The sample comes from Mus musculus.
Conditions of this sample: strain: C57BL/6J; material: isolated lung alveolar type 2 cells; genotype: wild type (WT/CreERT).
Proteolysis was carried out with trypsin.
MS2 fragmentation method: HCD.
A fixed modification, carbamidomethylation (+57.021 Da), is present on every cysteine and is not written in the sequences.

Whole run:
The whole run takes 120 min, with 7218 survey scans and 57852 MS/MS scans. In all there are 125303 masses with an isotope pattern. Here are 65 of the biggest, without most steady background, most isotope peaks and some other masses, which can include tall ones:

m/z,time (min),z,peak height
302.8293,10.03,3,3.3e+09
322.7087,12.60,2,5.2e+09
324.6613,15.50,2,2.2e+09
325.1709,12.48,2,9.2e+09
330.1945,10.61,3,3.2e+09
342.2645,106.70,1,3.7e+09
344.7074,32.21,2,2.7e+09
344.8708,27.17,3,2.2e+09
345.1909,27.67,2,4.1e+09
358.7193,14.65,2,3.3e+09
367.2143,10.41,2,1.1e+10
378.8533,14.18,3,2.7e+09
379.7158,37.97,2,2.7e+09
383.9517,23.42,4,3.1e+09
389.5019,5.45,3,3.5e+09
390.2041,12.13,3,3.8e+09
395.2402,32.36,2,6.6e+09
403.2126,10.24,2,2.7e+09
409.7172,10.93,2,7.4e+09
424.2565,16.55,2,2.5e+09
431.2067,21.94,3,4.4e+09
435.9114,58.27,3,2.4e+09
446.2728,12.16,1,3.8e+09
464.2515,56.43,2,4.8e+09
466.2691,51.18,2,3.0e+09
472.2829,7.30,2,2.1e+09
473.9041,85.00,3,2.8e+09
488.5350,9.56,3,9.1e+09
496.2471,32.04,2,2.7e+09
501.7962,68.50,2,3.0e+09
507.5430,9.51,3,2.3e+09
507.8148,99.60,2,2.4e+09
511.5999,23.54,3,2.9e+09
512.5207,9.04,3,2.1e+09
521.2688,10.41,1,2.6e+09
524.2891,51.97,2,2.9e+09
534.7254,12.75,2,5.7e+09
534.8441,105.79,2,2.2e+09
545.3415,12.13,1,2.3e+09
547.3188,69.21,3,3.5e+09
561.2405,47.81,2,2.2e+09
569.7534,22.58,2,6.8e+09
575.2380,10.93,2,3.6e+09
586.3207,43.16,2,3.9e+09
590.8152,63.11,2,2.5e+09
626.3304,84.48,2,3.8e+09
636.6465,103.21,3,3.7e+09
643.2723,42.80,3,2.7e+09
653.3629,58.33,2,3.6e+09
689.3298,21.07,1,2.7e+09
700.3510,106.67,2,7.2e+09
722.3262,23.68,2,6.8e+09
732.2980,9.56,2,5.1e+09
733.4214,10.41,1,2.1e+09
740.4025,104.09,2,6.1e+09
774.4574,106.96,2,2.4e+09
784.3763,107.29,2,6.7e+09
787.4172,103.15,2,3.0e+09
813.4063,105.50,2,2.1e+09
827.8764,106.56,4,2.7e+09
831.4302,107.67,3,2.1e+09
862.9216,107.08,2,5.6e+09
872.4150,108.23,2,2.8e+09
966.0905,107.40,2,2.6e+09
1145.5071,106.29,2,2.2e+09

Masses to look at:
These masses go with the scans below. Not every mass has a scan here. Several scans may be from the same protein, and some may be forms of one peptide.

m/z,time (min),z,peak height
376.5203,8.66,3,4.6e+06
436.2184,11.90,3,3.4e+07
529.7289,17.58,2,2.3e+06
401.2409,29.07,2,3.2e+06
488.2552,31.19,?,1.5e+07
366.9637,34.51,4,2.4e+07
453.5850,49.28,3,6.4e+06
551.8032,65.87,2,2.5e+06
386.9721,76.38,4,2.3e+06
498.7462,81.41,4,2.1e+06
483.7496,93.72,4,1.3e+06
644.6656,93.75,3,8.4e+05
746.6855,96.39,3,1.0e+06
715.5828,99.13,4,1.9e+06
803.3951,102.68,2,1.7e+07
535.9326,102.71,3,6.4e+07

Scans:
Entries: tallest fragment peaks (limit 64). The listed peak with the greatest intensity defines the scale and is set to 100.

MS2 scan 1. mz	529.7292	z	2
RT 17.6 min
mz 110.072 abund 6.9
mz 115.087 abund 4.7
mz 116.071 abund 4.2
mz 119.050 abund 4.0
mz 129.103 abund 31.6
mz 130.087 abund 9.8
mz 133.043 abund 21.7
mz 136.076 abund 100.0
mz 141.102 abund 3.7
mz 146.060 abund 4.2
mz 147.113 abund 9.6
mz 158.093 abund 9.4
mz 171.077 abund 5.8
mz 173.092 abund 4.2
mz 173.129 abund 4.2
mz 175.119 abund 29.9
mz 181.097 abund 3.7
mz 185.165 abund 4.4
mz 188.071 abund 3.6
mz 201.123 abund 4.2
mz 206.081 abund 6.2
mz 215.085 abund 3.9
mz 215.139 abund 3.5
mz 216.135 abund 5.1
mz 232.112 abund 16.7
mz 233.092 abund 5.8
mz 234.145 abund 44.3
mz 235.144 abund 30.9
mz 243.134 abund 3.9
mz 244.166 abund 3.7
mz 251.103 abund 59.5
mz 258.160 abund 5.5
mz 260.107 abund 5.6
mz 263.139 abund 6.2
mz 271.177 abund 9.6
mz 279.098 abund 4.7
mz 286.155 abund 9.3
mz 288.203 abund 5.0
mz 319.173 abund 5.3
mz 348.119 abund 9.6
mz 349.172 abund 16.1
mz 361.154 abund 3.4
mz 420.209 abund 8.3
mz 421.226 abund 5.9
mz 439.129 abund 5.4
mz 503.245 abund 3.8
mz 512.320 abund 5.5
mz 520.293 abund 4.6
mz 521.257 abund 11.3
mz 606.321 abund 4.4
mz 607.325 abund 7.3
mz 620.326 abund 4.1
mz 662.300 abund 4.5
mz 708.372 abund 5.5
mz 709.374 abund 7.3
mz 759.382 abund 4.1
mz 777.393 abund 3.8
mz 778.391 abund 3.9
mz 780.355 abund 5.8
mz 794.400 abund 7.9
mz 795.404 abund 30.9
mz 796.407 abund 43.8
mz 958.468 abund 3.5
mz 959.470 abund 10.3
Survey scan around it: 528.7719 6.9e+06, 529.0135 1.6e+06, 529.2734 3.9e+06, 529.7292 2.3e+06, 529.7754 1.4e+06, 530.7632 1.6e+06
Possible identities: {"DYCVTAN[+0.9840]SK": "confident"}
Fragment ions: 129.103 -> y1-H2O | 130.087 -> y1-NH3 | 133.043 -> imm. C(cam) | 136.076 -> imm. Y | 147.113 -> y1 | 216.135 -> y2-H2O | 234.145 -> y2 | 251.103 -> a2 | 279.098 -> b2 | 349.172 -> y3 | 361.154 -> internal CVT | 420.209 -> y4 | 439.129 -> b3 | 503.245 -> y5-H2O | 521.257 -> y5 | 620.326 -> y6 | 780.355 -> y7

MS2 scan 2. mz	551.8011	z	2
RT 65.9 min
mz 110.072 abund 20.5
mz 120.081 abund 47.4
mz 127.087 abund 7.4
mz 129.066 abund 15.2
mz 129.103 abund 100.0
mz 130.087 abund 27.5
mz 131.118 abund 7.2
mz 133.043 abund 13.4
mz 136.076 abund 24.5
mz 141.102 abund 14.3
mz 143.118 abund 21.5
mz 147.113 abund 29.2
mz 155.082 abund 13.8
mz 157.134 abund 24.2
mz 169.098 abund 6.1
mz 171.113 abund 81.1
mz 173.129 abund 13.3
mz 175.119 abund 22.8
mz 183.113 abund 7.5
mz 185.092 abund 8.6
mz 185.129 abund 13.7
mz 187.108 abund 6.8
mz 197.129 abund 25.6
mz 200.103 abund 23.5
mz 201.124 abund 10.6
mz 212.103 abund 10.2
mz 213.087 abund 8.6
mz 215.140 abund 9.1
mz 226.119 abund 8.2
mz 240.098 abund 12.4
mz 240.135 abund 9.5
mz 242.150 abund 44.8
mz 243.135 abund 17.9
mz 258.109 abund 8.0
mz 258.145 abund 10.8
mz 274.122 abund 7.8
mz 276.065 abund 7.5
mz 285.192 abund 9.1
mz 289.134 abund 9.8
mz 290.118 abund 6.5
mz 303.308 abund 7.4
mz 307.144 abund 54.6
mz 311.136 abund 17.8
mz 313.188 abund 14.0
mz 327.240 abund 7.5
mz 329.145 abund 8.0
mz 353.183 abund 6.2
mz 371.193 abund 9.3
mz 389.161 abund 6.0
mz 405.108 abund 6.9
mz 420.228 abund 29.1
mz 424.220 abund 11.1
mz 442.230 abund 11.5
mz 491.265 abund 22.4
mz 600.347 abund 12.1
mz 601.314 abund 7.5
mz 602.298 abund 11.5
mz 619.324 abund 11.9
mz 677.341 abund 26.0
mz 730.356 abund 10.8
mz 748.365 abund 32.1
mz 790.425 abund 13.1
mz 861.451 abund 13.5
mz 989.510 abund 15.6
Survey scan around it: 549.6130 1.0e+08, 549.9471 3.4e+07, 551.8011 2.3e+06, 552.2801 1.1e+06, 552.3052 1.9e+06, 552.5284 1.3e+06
Possible identities: {"LGALEQALCK": "confident"}
Fragment ions: 129.103 -> y1-H2O | 130.087 -> y1-NH3 | 133.043 -> imm. C(cam) | 143.118 -> a2 | 147.113 -> y1 | 171.113 -> b2 | 242.150 -> b3 | 289.134 -> y2-H2O | 290.118 -> y2-NH3 | 307.144 -> y2 | 311.136 -> internal EQA-H2O | 313.188 -> internal QAL | 329.145 -> internal EQA | 353.183 -> internal LEQ-H2O | 371.193 -> internal LEQ | 420.228 -> y3 | 442.230 -> internal ALEQ | 491.265 -> y4 | 602.298 -> y5-NH3 | 619.324 -> y5 | 730.356 -> y6-H2O | 748.365 -> y6 | 861.451 -> y7 | 989.510 -> y9

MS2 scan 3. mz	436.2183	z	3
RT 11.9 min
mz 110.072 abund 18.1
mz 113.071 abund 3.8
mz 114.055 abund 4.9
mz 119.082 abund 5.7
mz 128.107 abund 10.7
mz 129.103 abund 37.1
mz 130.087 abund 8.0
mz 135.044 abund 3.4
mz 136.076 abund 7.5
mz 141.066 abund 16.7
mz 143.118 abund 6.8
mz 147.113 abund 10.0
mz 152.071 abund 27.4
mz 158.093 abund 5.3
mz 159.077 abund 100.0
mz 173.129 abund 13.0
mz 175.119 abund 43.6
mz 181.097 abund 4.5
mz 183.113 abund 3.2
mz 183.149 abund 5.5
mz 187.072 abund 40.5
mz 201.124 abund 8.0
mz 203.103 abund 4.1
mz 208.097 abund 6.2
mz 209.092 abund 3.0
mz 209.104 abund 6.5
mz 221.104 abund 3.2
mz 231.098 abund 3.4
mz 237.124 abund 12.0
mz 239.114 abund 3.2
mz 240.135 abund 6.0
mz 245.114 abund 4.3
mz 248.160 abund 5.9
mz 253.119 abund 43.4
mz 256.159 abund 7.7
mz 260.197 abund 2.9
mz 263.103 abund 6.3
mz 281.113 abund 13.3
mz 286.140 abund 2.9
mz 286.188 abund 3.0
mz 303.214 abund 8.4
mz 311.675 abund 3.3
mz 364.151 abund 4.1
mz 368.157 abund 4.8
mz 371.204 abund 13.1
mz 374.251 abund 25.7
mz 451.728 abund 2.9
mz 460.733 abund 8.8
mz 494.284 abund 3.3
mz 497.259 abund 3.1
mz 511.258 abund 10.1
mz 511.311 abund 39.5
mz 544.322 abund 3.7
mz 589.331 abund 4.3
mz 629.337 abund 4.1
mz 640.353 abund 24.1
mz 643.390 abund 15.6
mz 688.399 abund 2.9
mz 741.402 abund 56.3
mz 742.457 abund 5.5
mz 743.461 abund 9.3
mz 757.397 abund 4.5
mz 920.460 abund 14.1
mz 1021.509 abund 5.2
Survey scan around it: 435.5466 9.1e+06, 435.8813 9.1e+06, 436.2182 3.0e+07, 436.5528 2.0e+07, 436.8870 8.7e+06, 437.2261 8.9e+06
Possible identities: unknown

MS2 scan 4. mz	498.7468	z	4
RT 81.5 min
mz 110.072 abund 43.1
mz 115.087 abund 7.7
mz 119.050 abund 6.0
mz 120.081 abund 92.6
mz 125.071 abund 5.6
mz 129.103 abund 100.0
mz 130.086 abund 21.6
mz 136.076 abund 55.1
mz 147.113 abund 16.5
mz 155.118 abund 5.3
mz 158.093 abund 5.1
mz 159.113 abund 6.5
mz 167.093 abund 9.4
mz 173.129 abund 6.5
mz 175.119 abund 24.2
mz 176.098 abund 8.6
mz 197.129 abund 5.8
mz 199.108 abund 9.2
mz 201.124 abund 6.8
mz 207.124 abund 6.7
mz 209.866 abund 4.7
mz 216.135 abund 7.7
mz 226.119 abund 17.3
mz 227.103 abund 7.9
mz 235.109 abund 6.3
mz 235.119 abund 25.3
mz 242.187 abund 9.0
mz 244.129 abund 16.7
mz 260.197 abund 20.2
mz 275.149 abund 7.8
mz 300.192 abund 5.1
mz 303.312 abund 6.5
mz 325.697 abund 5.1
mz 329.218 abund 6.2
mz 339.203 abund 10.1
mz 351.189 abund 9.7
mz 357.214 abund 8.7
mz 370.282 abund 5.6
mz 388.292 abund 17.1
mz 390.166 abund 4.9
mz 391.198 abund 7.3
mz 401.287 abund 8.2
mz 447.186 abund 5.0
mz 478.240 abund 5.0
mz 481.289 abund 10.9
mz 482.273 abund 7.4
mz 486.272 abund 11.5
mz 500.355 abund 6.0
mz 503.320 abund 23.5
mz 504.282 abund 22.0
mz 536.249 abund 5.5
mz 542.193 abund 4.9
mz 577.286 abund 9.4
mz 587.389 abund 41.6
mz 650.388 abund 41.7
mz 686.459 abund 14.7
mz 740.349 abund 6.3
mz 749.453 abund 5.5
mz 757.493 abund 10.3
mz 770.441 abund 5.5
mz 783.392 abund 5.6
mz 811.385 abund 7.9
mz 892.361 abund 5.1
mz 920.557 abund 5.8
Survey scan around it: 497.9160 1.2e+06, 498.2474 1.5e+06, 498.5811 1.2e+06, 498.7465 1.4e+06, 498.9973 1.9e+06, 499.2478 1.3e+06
Possible identities: no confident match

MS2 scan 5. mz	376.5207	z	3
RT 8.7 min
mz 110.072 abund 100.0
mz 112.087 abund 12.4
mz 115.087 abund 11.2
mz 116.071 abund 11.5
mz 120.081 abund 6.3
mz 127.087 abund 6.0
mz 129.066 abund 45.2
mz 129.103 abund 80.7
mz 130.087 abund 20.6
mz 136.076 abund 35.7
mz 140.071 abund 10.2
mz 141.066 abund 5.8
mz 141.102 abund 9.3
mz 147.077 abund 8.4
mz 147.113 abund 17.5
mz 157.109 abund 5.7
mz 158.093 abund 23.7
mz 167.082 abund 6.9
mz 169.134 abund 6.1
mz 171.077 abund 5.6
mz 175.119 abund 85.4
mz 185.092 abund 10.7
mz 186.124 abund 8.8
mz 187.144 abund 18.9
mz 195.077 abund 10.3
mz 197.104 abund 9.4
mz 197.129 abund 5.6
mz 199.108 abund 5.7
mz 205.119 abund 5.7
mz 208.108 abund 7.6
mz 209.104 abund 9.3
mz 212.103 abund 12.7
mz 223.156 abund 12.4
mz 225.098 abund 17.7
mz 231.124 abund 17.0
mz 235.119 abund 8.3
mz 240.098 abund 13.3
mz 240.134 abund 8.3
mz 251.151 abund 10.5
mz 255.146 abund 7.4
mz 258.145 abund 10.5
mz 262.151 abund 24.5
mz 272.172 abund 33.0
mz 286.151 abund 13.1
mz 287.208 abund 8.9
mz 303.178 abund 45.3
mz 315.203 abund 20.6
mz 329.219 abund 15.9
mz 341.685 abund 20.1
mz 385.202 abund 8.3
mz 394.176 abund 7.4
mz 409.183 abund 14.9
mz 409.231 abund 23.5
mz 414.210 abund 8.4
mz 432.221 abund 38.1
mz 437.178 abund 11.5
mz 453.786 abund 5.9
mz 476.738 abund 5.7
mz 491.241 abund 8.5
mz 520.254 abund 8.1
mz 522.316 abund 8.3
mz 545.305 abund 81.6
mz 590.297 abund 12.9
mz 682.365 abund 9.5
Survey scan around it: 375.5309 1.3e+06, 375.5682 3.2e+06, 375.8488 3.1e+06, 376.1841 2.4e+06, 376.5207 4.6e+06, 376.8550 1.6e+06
Possible identities: {"EQTSHLEQR": "confident"}
Fragment ions: 110.072 -> imm. H | 112.087 -> imm. R-NH3 | 157.109 -> y1-H2O | 158.093 -> y1-NH3 | 175.119 -> y1 | 240.098 -> b2-H2O | 286.151 -> y2-NH3 | 303.178 -> y2 | 341.685 -> y5++ | 385.202 -> y6++ | 414.210 -> y3-H2O | 432.221 -> y3 | 491.241 -> y8-NH3++ | 545.305 -> y4 | 682.365 -> y5

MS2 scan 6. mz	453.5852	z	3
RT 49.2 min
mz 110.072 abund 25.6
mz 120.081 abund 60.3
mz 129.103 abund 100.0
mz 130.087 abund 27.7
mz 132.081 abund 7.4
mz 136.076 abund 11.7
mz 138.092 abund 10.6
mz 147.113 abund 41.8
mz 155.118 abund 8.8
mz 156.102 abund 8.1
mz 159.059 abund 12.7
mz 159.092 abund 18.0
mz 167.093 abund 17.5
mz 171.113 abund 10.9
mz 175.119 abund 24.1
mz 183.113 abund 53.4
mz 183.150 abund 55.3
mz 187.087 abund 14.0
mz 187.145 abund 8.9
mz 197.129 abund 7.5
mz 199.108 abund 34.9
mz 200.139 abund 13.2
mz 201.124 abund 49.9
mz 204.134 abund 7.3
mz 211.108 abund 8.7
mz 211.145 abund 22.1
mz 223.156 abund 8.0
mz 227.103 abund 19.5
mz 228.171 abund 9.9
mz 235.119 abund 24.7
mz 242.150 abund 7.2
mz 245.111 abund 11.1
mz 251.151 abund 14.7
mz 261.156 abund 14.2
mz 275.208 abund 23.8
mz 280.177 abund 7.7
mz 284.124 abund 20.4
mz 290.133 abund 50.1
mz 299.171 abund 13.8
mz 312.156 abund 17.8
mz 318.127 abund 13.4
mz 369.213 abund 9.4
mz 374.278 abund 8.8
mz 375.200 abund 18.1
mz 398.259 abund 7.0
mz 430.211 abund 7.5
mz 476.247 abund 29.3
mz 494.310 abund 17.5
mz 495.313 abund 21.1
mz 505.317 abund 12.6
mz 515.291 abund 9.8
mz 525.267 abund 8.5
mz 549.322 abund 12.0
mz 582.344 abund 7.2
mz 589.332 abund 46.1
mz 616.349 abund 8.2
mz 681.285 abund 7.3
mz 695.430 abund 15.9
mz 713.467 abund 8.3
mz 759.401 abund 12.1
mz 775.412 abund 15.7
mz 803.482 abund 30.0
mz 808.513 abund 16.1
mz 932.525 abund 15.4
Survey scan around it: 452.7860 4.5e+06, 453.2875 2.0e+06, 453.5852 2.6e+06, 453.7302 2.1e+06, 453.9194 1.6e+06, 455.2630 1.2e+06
Possible identities: {"EVTPEGLQMVKK": "confident"}
Fragment ions: 129.103 -> y1-H2O | 130.087 -> y1-NH3 | 147.113 -> y1 | 201.124 -> a2 | 211.108 -> b2-H2O | 275.208 -> y2 | 284.124 -> internal PEG | 299.171 -> internal GLQ | 312.156 -> b3-H2O | 374.278 -> y3 | 430.211 -> internal GLQM | 505.317 -> y4 | 515.291 -> y9++ | 525.267 -> internal PEGLQ | 616.349 -> y5-NH3 | 803.482 -> y7 | 932.525 -> y8

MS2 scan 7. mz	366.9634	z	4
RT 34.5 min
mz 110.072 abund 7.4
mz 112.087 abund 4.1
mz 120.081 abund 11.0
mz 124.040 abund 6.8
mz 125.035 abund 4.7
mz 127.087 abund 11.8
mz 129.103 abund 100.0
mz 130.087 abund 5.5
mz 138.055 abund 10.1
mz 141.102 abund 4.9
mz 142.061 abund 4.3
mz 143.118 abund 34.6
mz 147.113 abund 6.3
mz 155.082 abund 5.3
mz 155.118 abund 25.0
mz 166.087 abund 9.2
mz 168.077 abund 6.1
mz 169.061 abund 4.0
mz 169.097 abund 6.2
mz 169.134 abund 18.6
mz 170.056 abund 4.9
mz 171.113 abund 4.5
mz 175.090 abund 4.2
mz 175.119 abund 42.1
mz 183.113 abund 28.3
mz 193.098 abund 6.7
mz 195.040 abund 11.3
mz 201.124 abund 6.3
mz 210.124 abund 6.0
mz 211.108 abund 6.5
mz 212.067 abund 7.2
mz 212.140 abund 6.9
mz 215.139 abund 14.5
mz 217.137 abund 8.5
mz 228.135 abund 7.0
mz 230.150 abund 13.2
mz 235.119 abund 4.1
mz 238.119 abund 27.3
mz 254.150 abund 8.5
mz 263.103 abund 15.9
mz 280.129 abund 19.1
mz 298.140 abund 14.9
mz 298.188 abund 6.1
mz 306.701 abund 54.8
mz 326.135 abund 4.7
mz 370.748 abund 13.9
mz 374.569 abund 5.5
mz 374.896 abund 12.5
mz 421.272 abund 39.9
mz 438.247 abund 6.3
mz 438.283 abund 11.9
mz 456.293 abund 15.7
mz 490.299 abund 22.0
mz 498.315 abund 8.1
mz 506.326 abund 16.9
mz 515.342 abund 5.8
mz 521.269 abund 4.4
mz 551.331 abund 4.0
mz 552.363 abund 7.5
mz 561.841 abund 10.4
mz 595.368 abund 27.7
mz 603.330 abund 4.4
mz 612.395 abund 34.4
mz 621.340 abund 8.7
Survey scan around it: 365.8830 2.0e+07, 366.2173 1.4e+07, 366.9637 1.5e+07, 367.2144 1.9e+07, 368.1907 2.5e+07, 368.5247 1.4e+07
Possible identities: {"DNIQ[-17.0265]GITKPAIRR": "possible", "DN[-17.0265]IQGITKPAIRR": "unlikely"}
These differ only in where the modification sits.
Fragment ions under the best match: 112.087 -> imm. R-NH3 | 175.119 -> y1 | 212.067 -> b2-H2O | 298.188 -> y5-NH3++ | 306.701 -> y5++ | 326.135 -> b3-NH3 | 370.748 -> y6++ | 374.896 -> y10+++ | 421.272 -> y7++ | 438.283 -> internal PAIR | 498.315 -> y4-NH3 | 506.326 -> y9++ | 515.342 -> y4 | 561.841 -> y10++ | 595.368 -> y5-NH3 | 612.395 -> y5

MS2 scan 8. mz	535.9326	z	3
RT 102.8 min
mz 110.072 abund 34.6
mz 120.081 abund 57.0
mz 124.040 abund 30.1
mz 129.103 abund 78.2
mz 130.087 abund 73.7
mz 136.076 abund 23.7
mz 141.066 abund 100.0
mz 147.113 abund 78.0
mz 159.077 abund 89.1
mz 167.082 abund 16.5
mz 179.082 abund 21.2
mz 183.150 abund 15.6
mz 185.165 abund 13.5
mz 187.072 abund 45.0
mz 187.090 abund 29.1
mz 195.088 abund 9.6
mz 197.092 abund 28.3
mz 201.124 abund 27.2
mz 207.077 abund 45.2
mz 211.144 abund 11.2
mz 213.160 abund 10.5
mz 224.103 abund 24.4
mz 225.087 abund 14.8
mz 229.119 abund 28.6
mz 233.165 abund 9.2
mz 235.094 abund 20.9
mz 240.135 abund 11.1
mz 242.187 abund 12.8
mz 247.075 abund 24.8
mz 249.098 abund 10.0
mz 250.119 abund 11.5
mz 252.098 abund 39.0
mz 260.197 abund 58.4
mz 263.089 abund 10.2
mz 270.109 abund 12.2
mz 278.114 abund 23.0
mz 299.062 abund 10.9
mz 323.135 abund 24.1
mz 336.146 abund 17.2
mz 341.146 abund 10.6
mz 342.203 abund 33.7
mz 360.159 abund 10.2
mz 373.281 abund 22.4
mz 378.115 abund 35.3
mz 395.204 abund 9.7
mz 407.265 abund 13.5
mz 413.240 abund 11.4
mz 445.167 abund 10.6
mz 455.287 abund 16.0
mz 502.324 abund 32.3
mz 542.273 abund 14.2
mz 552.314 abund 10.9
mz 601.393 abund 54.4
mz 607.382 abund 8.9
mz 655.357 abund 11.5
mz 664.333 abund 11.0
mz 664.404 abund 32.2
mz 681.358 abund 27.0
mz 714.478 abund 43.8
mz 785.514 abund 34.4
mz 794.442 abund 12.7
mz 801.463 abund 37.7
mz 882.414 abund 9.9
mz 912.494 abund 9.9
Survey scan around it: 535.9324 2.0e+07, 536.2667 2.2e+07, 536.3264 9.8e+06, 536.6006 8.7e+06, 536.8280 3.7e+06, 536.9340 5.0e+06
Possible identities: {"GEMMDLQHGSLFLK": "confident"}
Fragment ions: 110.072 -> imm. H | 120.081 -> imm. F | 129.103 -> y1-H2O | 130.087 -> y1-NH3 | 147.113 -> y1 | 159.077 -> a2 | 187.072 -> b2 | 242.187 -> y2-H2O | 260.197 -> y2 | 360.159 -> internal MDL | 378.115 -> internal MMD | 395.204 -> internal HGSL | 407.265 -> y3 | 607.382 -> y5 | 664.404 -> y6 | 801.463 -> y7 | 912.494 -> y8-NH3

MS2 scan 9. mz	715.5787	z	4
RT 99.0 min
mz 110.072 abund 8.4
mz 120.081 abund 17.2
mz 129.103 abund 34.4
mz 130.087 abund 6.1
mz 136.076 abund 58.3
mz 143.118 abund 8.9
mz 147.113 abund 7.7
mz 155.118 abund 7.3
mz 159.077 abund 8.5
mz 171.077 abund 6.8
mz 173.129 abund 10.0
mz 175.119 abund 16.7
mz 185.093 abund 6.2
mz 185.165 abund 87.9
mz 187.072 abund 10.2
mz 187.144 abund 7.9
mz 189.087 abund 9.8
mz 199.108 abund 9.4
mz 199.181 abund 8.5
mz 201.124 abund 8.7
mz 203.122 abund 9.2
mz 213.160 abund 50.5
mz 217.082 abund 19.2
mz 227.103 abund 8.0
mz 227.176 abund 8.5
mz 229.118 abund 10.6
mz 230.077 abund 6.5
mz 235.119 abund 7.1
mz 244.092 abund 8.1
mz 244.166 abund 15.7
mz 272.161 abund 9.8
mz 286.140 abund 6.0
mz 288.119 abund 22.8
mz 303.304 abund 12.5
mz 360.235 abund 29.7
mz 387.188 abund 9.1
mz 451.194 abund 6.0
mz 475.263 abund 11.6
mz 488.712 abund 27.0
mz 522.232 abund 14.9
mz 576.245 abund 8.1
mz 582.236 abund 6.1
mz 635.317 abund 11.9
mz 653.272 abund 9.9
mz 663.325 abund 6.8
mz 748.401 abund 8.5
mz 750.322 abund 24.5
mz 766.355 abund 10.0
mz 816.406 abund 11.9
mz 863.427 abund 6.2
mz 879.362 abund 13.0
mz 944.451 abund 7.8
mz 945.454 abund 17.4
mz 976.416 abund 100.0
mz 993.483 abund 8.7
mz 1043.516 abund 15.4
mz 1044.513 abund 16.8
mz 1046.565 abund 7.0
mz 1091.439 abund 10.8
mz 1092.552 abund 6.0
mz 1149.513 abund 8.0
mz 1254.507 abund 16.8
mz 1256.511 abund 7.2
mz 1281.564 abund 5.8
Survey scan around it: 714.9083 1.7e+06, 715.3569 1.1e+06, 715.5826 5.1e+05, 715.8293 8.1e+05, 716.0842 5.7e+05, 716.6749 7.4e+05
Possible identities: {"LVMPSEHAILDNDGLYDPECDDKGR": "probable"}
Fragment ions: 110.072 -> imm. H | 136.076 -> imm. Y | 175.119 -> y1 | 185.093 -> internal PS | 185.165 -> a2 | 189.087 -> internal SE-CO | 199.108 -> internal PE-CO | 199.181 -> internal IL-CO | 201.124 -> internal LD-CO | 213.160 -> b2 | 217.082 -> internal SE | 227.103 -> internal PE | 227.176 -> internal IL | 229.118 -> internal LD | 230.077 -> internal DN | 286.140 -> internal DGL | 360.235 -> y3 | 451.194 -> internal PSEH | 475.263 -> y4 | 488.712 -> y8++ | 522.232 -> internal PSEHA | 635.317 -> internal PSEHAI | 750.322 -> y6 | 879.362 -> y7 | 976.416 -> y8 | 1091.439 -> y9 | 1254.507 -> y10

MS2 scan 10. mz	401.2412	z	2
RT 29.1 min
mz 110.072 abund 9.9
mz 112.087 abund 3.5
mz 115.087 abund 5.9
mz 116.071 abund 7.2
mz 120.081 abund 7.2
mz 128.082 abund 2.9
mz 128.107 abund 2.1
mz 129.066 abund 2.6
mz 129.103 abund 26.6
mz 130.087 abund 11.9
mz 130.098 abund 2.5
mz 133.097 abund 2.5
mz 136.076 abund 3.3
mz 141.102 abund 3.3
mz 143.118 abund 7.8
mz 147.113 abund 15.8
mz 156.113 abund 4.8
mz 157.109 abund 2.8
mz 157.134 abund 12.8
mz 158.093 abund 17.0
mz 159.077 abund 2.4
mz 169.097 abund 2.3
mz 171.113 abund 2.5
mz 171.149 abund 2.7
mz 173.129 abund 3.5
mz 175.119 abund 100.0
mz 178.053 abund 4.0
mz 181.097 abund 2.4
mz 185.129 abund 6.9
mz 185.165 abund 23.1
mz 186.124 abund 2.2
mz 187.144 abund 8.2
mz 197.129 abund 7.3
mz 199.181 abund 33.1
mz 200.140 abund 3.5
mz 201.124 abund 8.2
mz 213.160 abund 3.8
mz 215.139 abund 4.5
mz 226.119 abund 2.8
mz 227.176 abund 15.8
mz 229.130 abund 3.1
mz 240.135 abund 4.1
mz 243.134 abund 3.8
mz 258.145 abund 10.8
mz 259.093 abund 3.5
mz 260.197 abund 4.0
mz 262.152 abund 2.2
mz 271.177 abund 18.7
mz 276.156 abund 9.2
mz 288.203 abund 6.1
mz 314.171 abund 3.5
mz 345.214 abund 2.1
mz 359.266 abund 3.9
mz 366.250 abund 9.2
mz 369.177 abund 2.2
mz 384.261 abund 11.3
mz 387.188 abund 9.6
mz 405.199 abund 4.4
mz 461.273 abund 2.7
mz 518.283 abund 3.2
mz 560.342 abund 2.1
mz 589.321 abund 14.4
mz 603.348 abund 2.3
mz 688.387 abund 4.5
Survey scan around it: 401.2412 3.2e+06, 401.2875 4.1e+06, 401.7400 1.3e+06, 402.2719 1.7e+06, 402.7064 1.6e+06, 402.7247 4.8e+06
Possible identities: {"IVALEEK": "confident"}
Fragment ions: 129.103 -> y1-H2O | 130.087 -> y1-NH3 | 147.113 -> y1 | 185.165 -> a2 | 213.160 -> b2 | 258.145 -> y2-H2O | 276.156 -> y2 | 314.171 -> internal ALE | 387.188 -> y3-H2O | 405.199 -> y3 | 518.283 -> y4 | 589.321 -> y5 | 688.387 -> y6

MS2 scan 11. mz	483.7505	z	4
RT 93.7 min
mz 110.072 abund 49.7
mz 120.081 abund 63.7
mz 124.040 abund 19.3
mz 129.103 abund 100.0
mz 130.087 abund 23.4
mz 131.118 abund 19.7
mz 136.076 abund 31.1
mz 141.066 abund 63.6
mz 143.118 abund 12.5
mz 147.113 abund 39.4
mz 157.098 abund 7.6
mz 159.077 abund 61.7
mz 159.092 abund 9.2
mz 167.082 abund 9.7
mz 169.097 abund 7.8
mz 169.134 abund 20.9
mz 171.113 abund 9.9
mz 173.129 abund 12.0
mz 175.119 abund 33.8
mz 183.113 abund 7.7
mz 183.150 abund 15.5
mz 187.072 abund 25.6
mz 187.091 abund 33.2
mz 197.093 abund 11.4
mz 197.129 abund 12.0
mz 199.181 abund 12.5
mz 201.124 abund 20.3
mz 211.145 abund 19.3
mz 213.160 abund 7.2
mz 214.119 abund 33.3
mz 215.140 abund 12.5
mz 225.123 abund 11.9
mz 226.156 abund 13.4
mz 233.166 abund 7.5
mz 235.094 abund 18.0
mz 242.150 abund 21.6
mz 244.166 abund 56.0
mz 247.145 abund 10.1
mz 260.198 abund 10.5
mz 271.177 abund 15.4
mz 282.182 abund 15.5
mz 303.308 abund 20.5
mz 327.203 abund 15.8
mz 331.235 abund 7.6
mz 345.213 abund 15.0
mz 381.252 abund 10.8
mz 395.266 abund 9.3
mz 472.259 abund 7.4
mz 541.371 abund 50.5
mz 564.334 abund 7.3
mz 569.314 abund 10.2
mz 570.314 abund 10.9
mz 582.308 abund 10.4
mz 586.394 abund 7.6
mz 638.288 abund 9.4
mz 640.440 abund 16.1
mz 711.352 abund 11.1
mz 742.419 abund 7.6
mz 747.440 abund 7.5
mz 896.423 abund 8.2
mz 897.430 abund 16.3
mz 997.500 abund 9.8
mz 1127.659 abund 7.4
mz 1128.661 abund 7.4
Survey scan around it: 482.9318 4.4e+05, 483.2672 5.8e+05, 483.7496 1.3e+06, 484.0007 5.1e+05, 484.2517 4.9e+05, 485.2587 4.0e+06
Compared with scan 8, the neutral mass is about 326.20 Da heavier. Shared peaks include scan 8's b2 and y1. Shifted by that mass: that scan's y2 to 586.394 (y5 here), y7 to 1127.659 (y10 here).
Possible identities: {"GEMMDLQHGSLFLKTPK": "probable"}
Fragment ions: 110.072 -> imm. H | 120.081 -> imm. F | 129.103 -> y1-H2O | 130.087 -> y1-NH3 | 147.113 -> y1 | 159.077 -> a2 | 187.072 -> b2 | 226.156 -> y2-H2O | 244.166 -> y2 | 327.203 -> y3-H2O | 345.213 -> y3 | 564.334 -> y10++ | 586.394 -> y5 | 742.419 -> y13++ | 1127.659 -> y10 | 1128.661 -> y10 isotope

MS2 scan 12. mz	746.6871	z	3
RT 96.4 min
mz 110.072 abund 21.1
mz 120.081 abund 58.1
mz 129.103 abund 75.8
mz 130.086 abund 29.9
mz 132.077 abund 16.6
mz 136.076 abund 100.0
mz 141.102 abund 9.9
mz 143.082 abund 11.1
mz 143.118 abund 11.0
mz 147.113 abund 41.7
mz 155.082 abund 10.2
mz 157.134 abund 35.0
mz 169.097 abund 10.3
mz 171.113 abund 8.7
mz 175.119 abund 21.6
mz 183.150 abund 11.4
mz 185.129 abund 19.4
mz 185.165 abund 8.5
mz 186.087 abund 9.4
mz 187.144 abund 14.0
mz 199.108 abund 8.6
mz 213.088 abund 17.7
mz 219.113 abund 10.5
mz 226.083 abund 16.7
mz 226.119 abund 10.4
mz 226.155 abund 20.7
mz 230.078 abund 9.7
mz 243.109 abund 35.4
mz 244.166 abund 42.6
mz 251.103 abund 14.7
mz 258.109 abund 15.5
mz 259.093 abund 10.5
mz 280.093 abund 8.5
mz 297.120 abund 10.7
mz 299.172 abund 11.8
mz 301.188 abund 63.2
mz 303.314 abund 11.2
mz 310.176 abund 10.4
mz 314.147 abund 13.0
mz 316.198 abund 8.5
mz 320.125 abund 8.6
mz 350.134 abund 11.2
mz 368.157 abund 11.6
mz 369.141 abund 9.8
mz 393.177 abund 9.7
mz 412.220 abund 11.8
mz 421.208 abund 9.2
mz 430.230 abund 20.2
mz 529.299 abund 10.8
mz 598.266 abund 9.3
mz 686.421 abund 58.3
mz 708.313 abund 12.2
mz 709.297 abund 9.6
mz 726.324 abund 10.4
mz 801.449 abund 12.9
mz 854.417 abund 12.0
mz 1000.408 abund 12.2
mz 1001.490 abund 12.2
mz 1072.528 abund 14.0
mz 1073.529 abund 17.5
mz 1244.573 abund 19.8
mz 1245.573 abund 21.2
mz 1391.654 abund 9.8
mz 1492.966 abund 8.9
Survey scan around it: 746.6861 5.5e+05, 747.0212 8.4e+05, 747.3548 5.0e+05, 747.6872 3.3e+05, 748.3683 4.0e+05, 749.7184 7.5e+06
Possible identities: {"LANQAADYFGDAFKQCQYK": "confident"}
Fragment ions: 120.081 -> imm. F | 129.103 -> y1-H2O | 130.086 -> y1-NH3 | 136.076 -> imm. Y | 147.113 -> y1 | 157.134 -> a2 | 185.129 -> b2 | 258.109 -> internal AAD | 299.172 -> b3 | 310.176 -> y2 | 314.147 -> internal ANQ | 320.125 -> internal FGD | 350.134 -> internal ADY | 421.208 -> y3-NH3 | 598.266 -> y4 | 709.297 -> y5-NH3 | 726.324 -> y5 | 854.417 -> y6 | 1001.490 -> y7 | 1072.528 -> y8 | 1073.529 -> y8 isotope | 1244.573 -> y10 | 1245.573 -> y10 isotope | 1391.654 -> y11

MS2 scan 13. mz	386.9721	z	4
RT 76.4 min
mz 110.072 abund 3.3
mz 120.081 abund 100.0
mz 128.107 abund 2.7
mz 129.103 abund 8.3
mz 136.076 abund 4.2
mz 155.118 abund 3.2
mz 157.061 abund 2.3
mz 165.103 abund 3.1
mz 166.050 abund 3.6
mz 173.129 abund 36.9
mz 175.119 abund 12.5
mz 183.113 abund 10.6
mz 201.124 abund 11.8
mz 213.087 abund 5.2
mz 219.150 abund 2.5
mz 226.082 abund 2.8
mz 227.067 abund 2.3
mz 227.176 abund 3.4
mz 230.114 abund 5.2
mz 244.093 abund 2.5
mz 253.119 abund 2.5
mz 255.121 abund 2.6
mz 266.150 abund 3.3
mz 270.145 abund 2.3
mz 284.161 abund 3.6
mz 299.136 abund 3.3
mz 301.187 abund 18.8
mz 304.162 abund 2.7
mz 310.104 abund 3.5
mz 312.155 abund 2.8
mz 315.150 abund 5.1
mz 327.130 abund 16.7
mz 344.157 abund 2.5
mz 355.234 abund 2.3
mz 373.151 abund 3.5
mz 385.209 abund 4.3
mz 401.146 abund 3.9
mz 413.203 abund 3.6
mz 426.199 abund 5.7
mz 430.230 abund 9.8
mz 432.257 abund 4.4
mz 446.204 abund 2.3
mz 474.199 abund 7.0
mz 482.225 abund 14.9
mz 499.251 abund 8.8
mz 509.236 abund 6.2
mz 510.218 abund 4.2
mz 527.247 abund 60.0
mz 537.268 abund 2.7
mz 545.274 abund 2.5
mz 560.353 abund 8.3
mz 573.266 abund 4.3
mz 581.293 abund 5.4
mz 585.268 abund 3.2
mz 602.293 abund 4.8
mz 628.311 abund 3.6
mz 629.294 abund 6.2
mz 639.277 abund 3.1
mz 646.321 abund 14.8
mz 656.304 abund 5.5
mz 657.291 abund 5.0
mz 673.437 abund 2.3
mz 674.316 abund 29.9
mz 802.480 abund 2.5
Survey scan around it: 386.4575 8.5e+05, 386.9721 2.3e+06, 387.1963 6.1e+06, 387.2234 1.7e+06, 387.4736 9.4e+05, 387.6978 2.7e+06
Possible identities: {"SLLSNLDEIKKER": "confident"}
Fragment ions: 173.129 -> a2 | 175.119 -> y1 | 183.113 -> b2-H2O | 201.124 -> b2 | 304.162 -> y2 | 432.257 -> y3 | 560.353 -> y4 | 673.437 -> y5 | 802.480 -> y6

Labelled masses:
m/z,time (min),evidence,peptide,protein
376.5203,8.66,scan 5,EQTSHLEQR,Syne1
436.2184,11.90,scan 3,unknown,-
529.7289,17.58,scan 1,DYCVTAN[+0.9840]SK,Ldha
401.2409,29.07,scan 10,IVALEEK,Syne1 (or a close relative)
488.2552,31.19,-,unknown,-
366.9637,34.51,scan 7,DNIQ[-17.0265]GITKPAIRR (uncertain),"H4c1, if the peptide is right"
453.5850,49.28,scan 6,EVTPEGLQMVKK,Paics
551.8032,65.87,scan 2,LGALEQALCK,Syne1
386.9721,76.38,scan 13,SLLSNLDEIKKER,Pdcd6ip
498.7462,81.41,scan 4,unknown,-
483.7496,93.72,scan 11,GEMMDLQHGSLFLKTPK,Ldha
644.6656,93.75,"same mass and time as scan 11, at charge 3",GEMMDLQHGSLFLKTPK,Ldha
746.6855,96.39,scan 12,LANQAADYFGDAFKQCQYK,Pdcd6ip
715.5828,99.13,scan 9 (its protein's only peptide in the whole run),LVMPSEHAILDNDGLYDPECDDKGR,Tacstd2 (rests on one peptide)
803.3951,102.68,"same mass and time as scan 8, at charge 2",GEMMDLQHGSLFLK,Ldha
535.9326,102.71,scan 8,GEMMDLQHGSLFLK,Ldha

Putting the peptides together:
- Scans 1, 8 and 11: 3 peptides of L-lactate dehydrogenase A chain (Ldha, P06151). These scans cover residues 60-76 and 82-90 of its 332 residues.
- Scans 2, 5 and 10: 3 peptides of Nesprin-1 (Syne1, Q6ZWR6). These scans cover residues 4314-4322, 5157-5163 and 7336-7345 of its 8799 residues. 1 of the peptides could also come from a close relative.
- Scans 12 and 13: 2 peptides of Programmed cell death 6-interacting protein (Pdcd6ip, Q9WU78). These scans cover residues 216-234 and 554-566 of its 869 residues.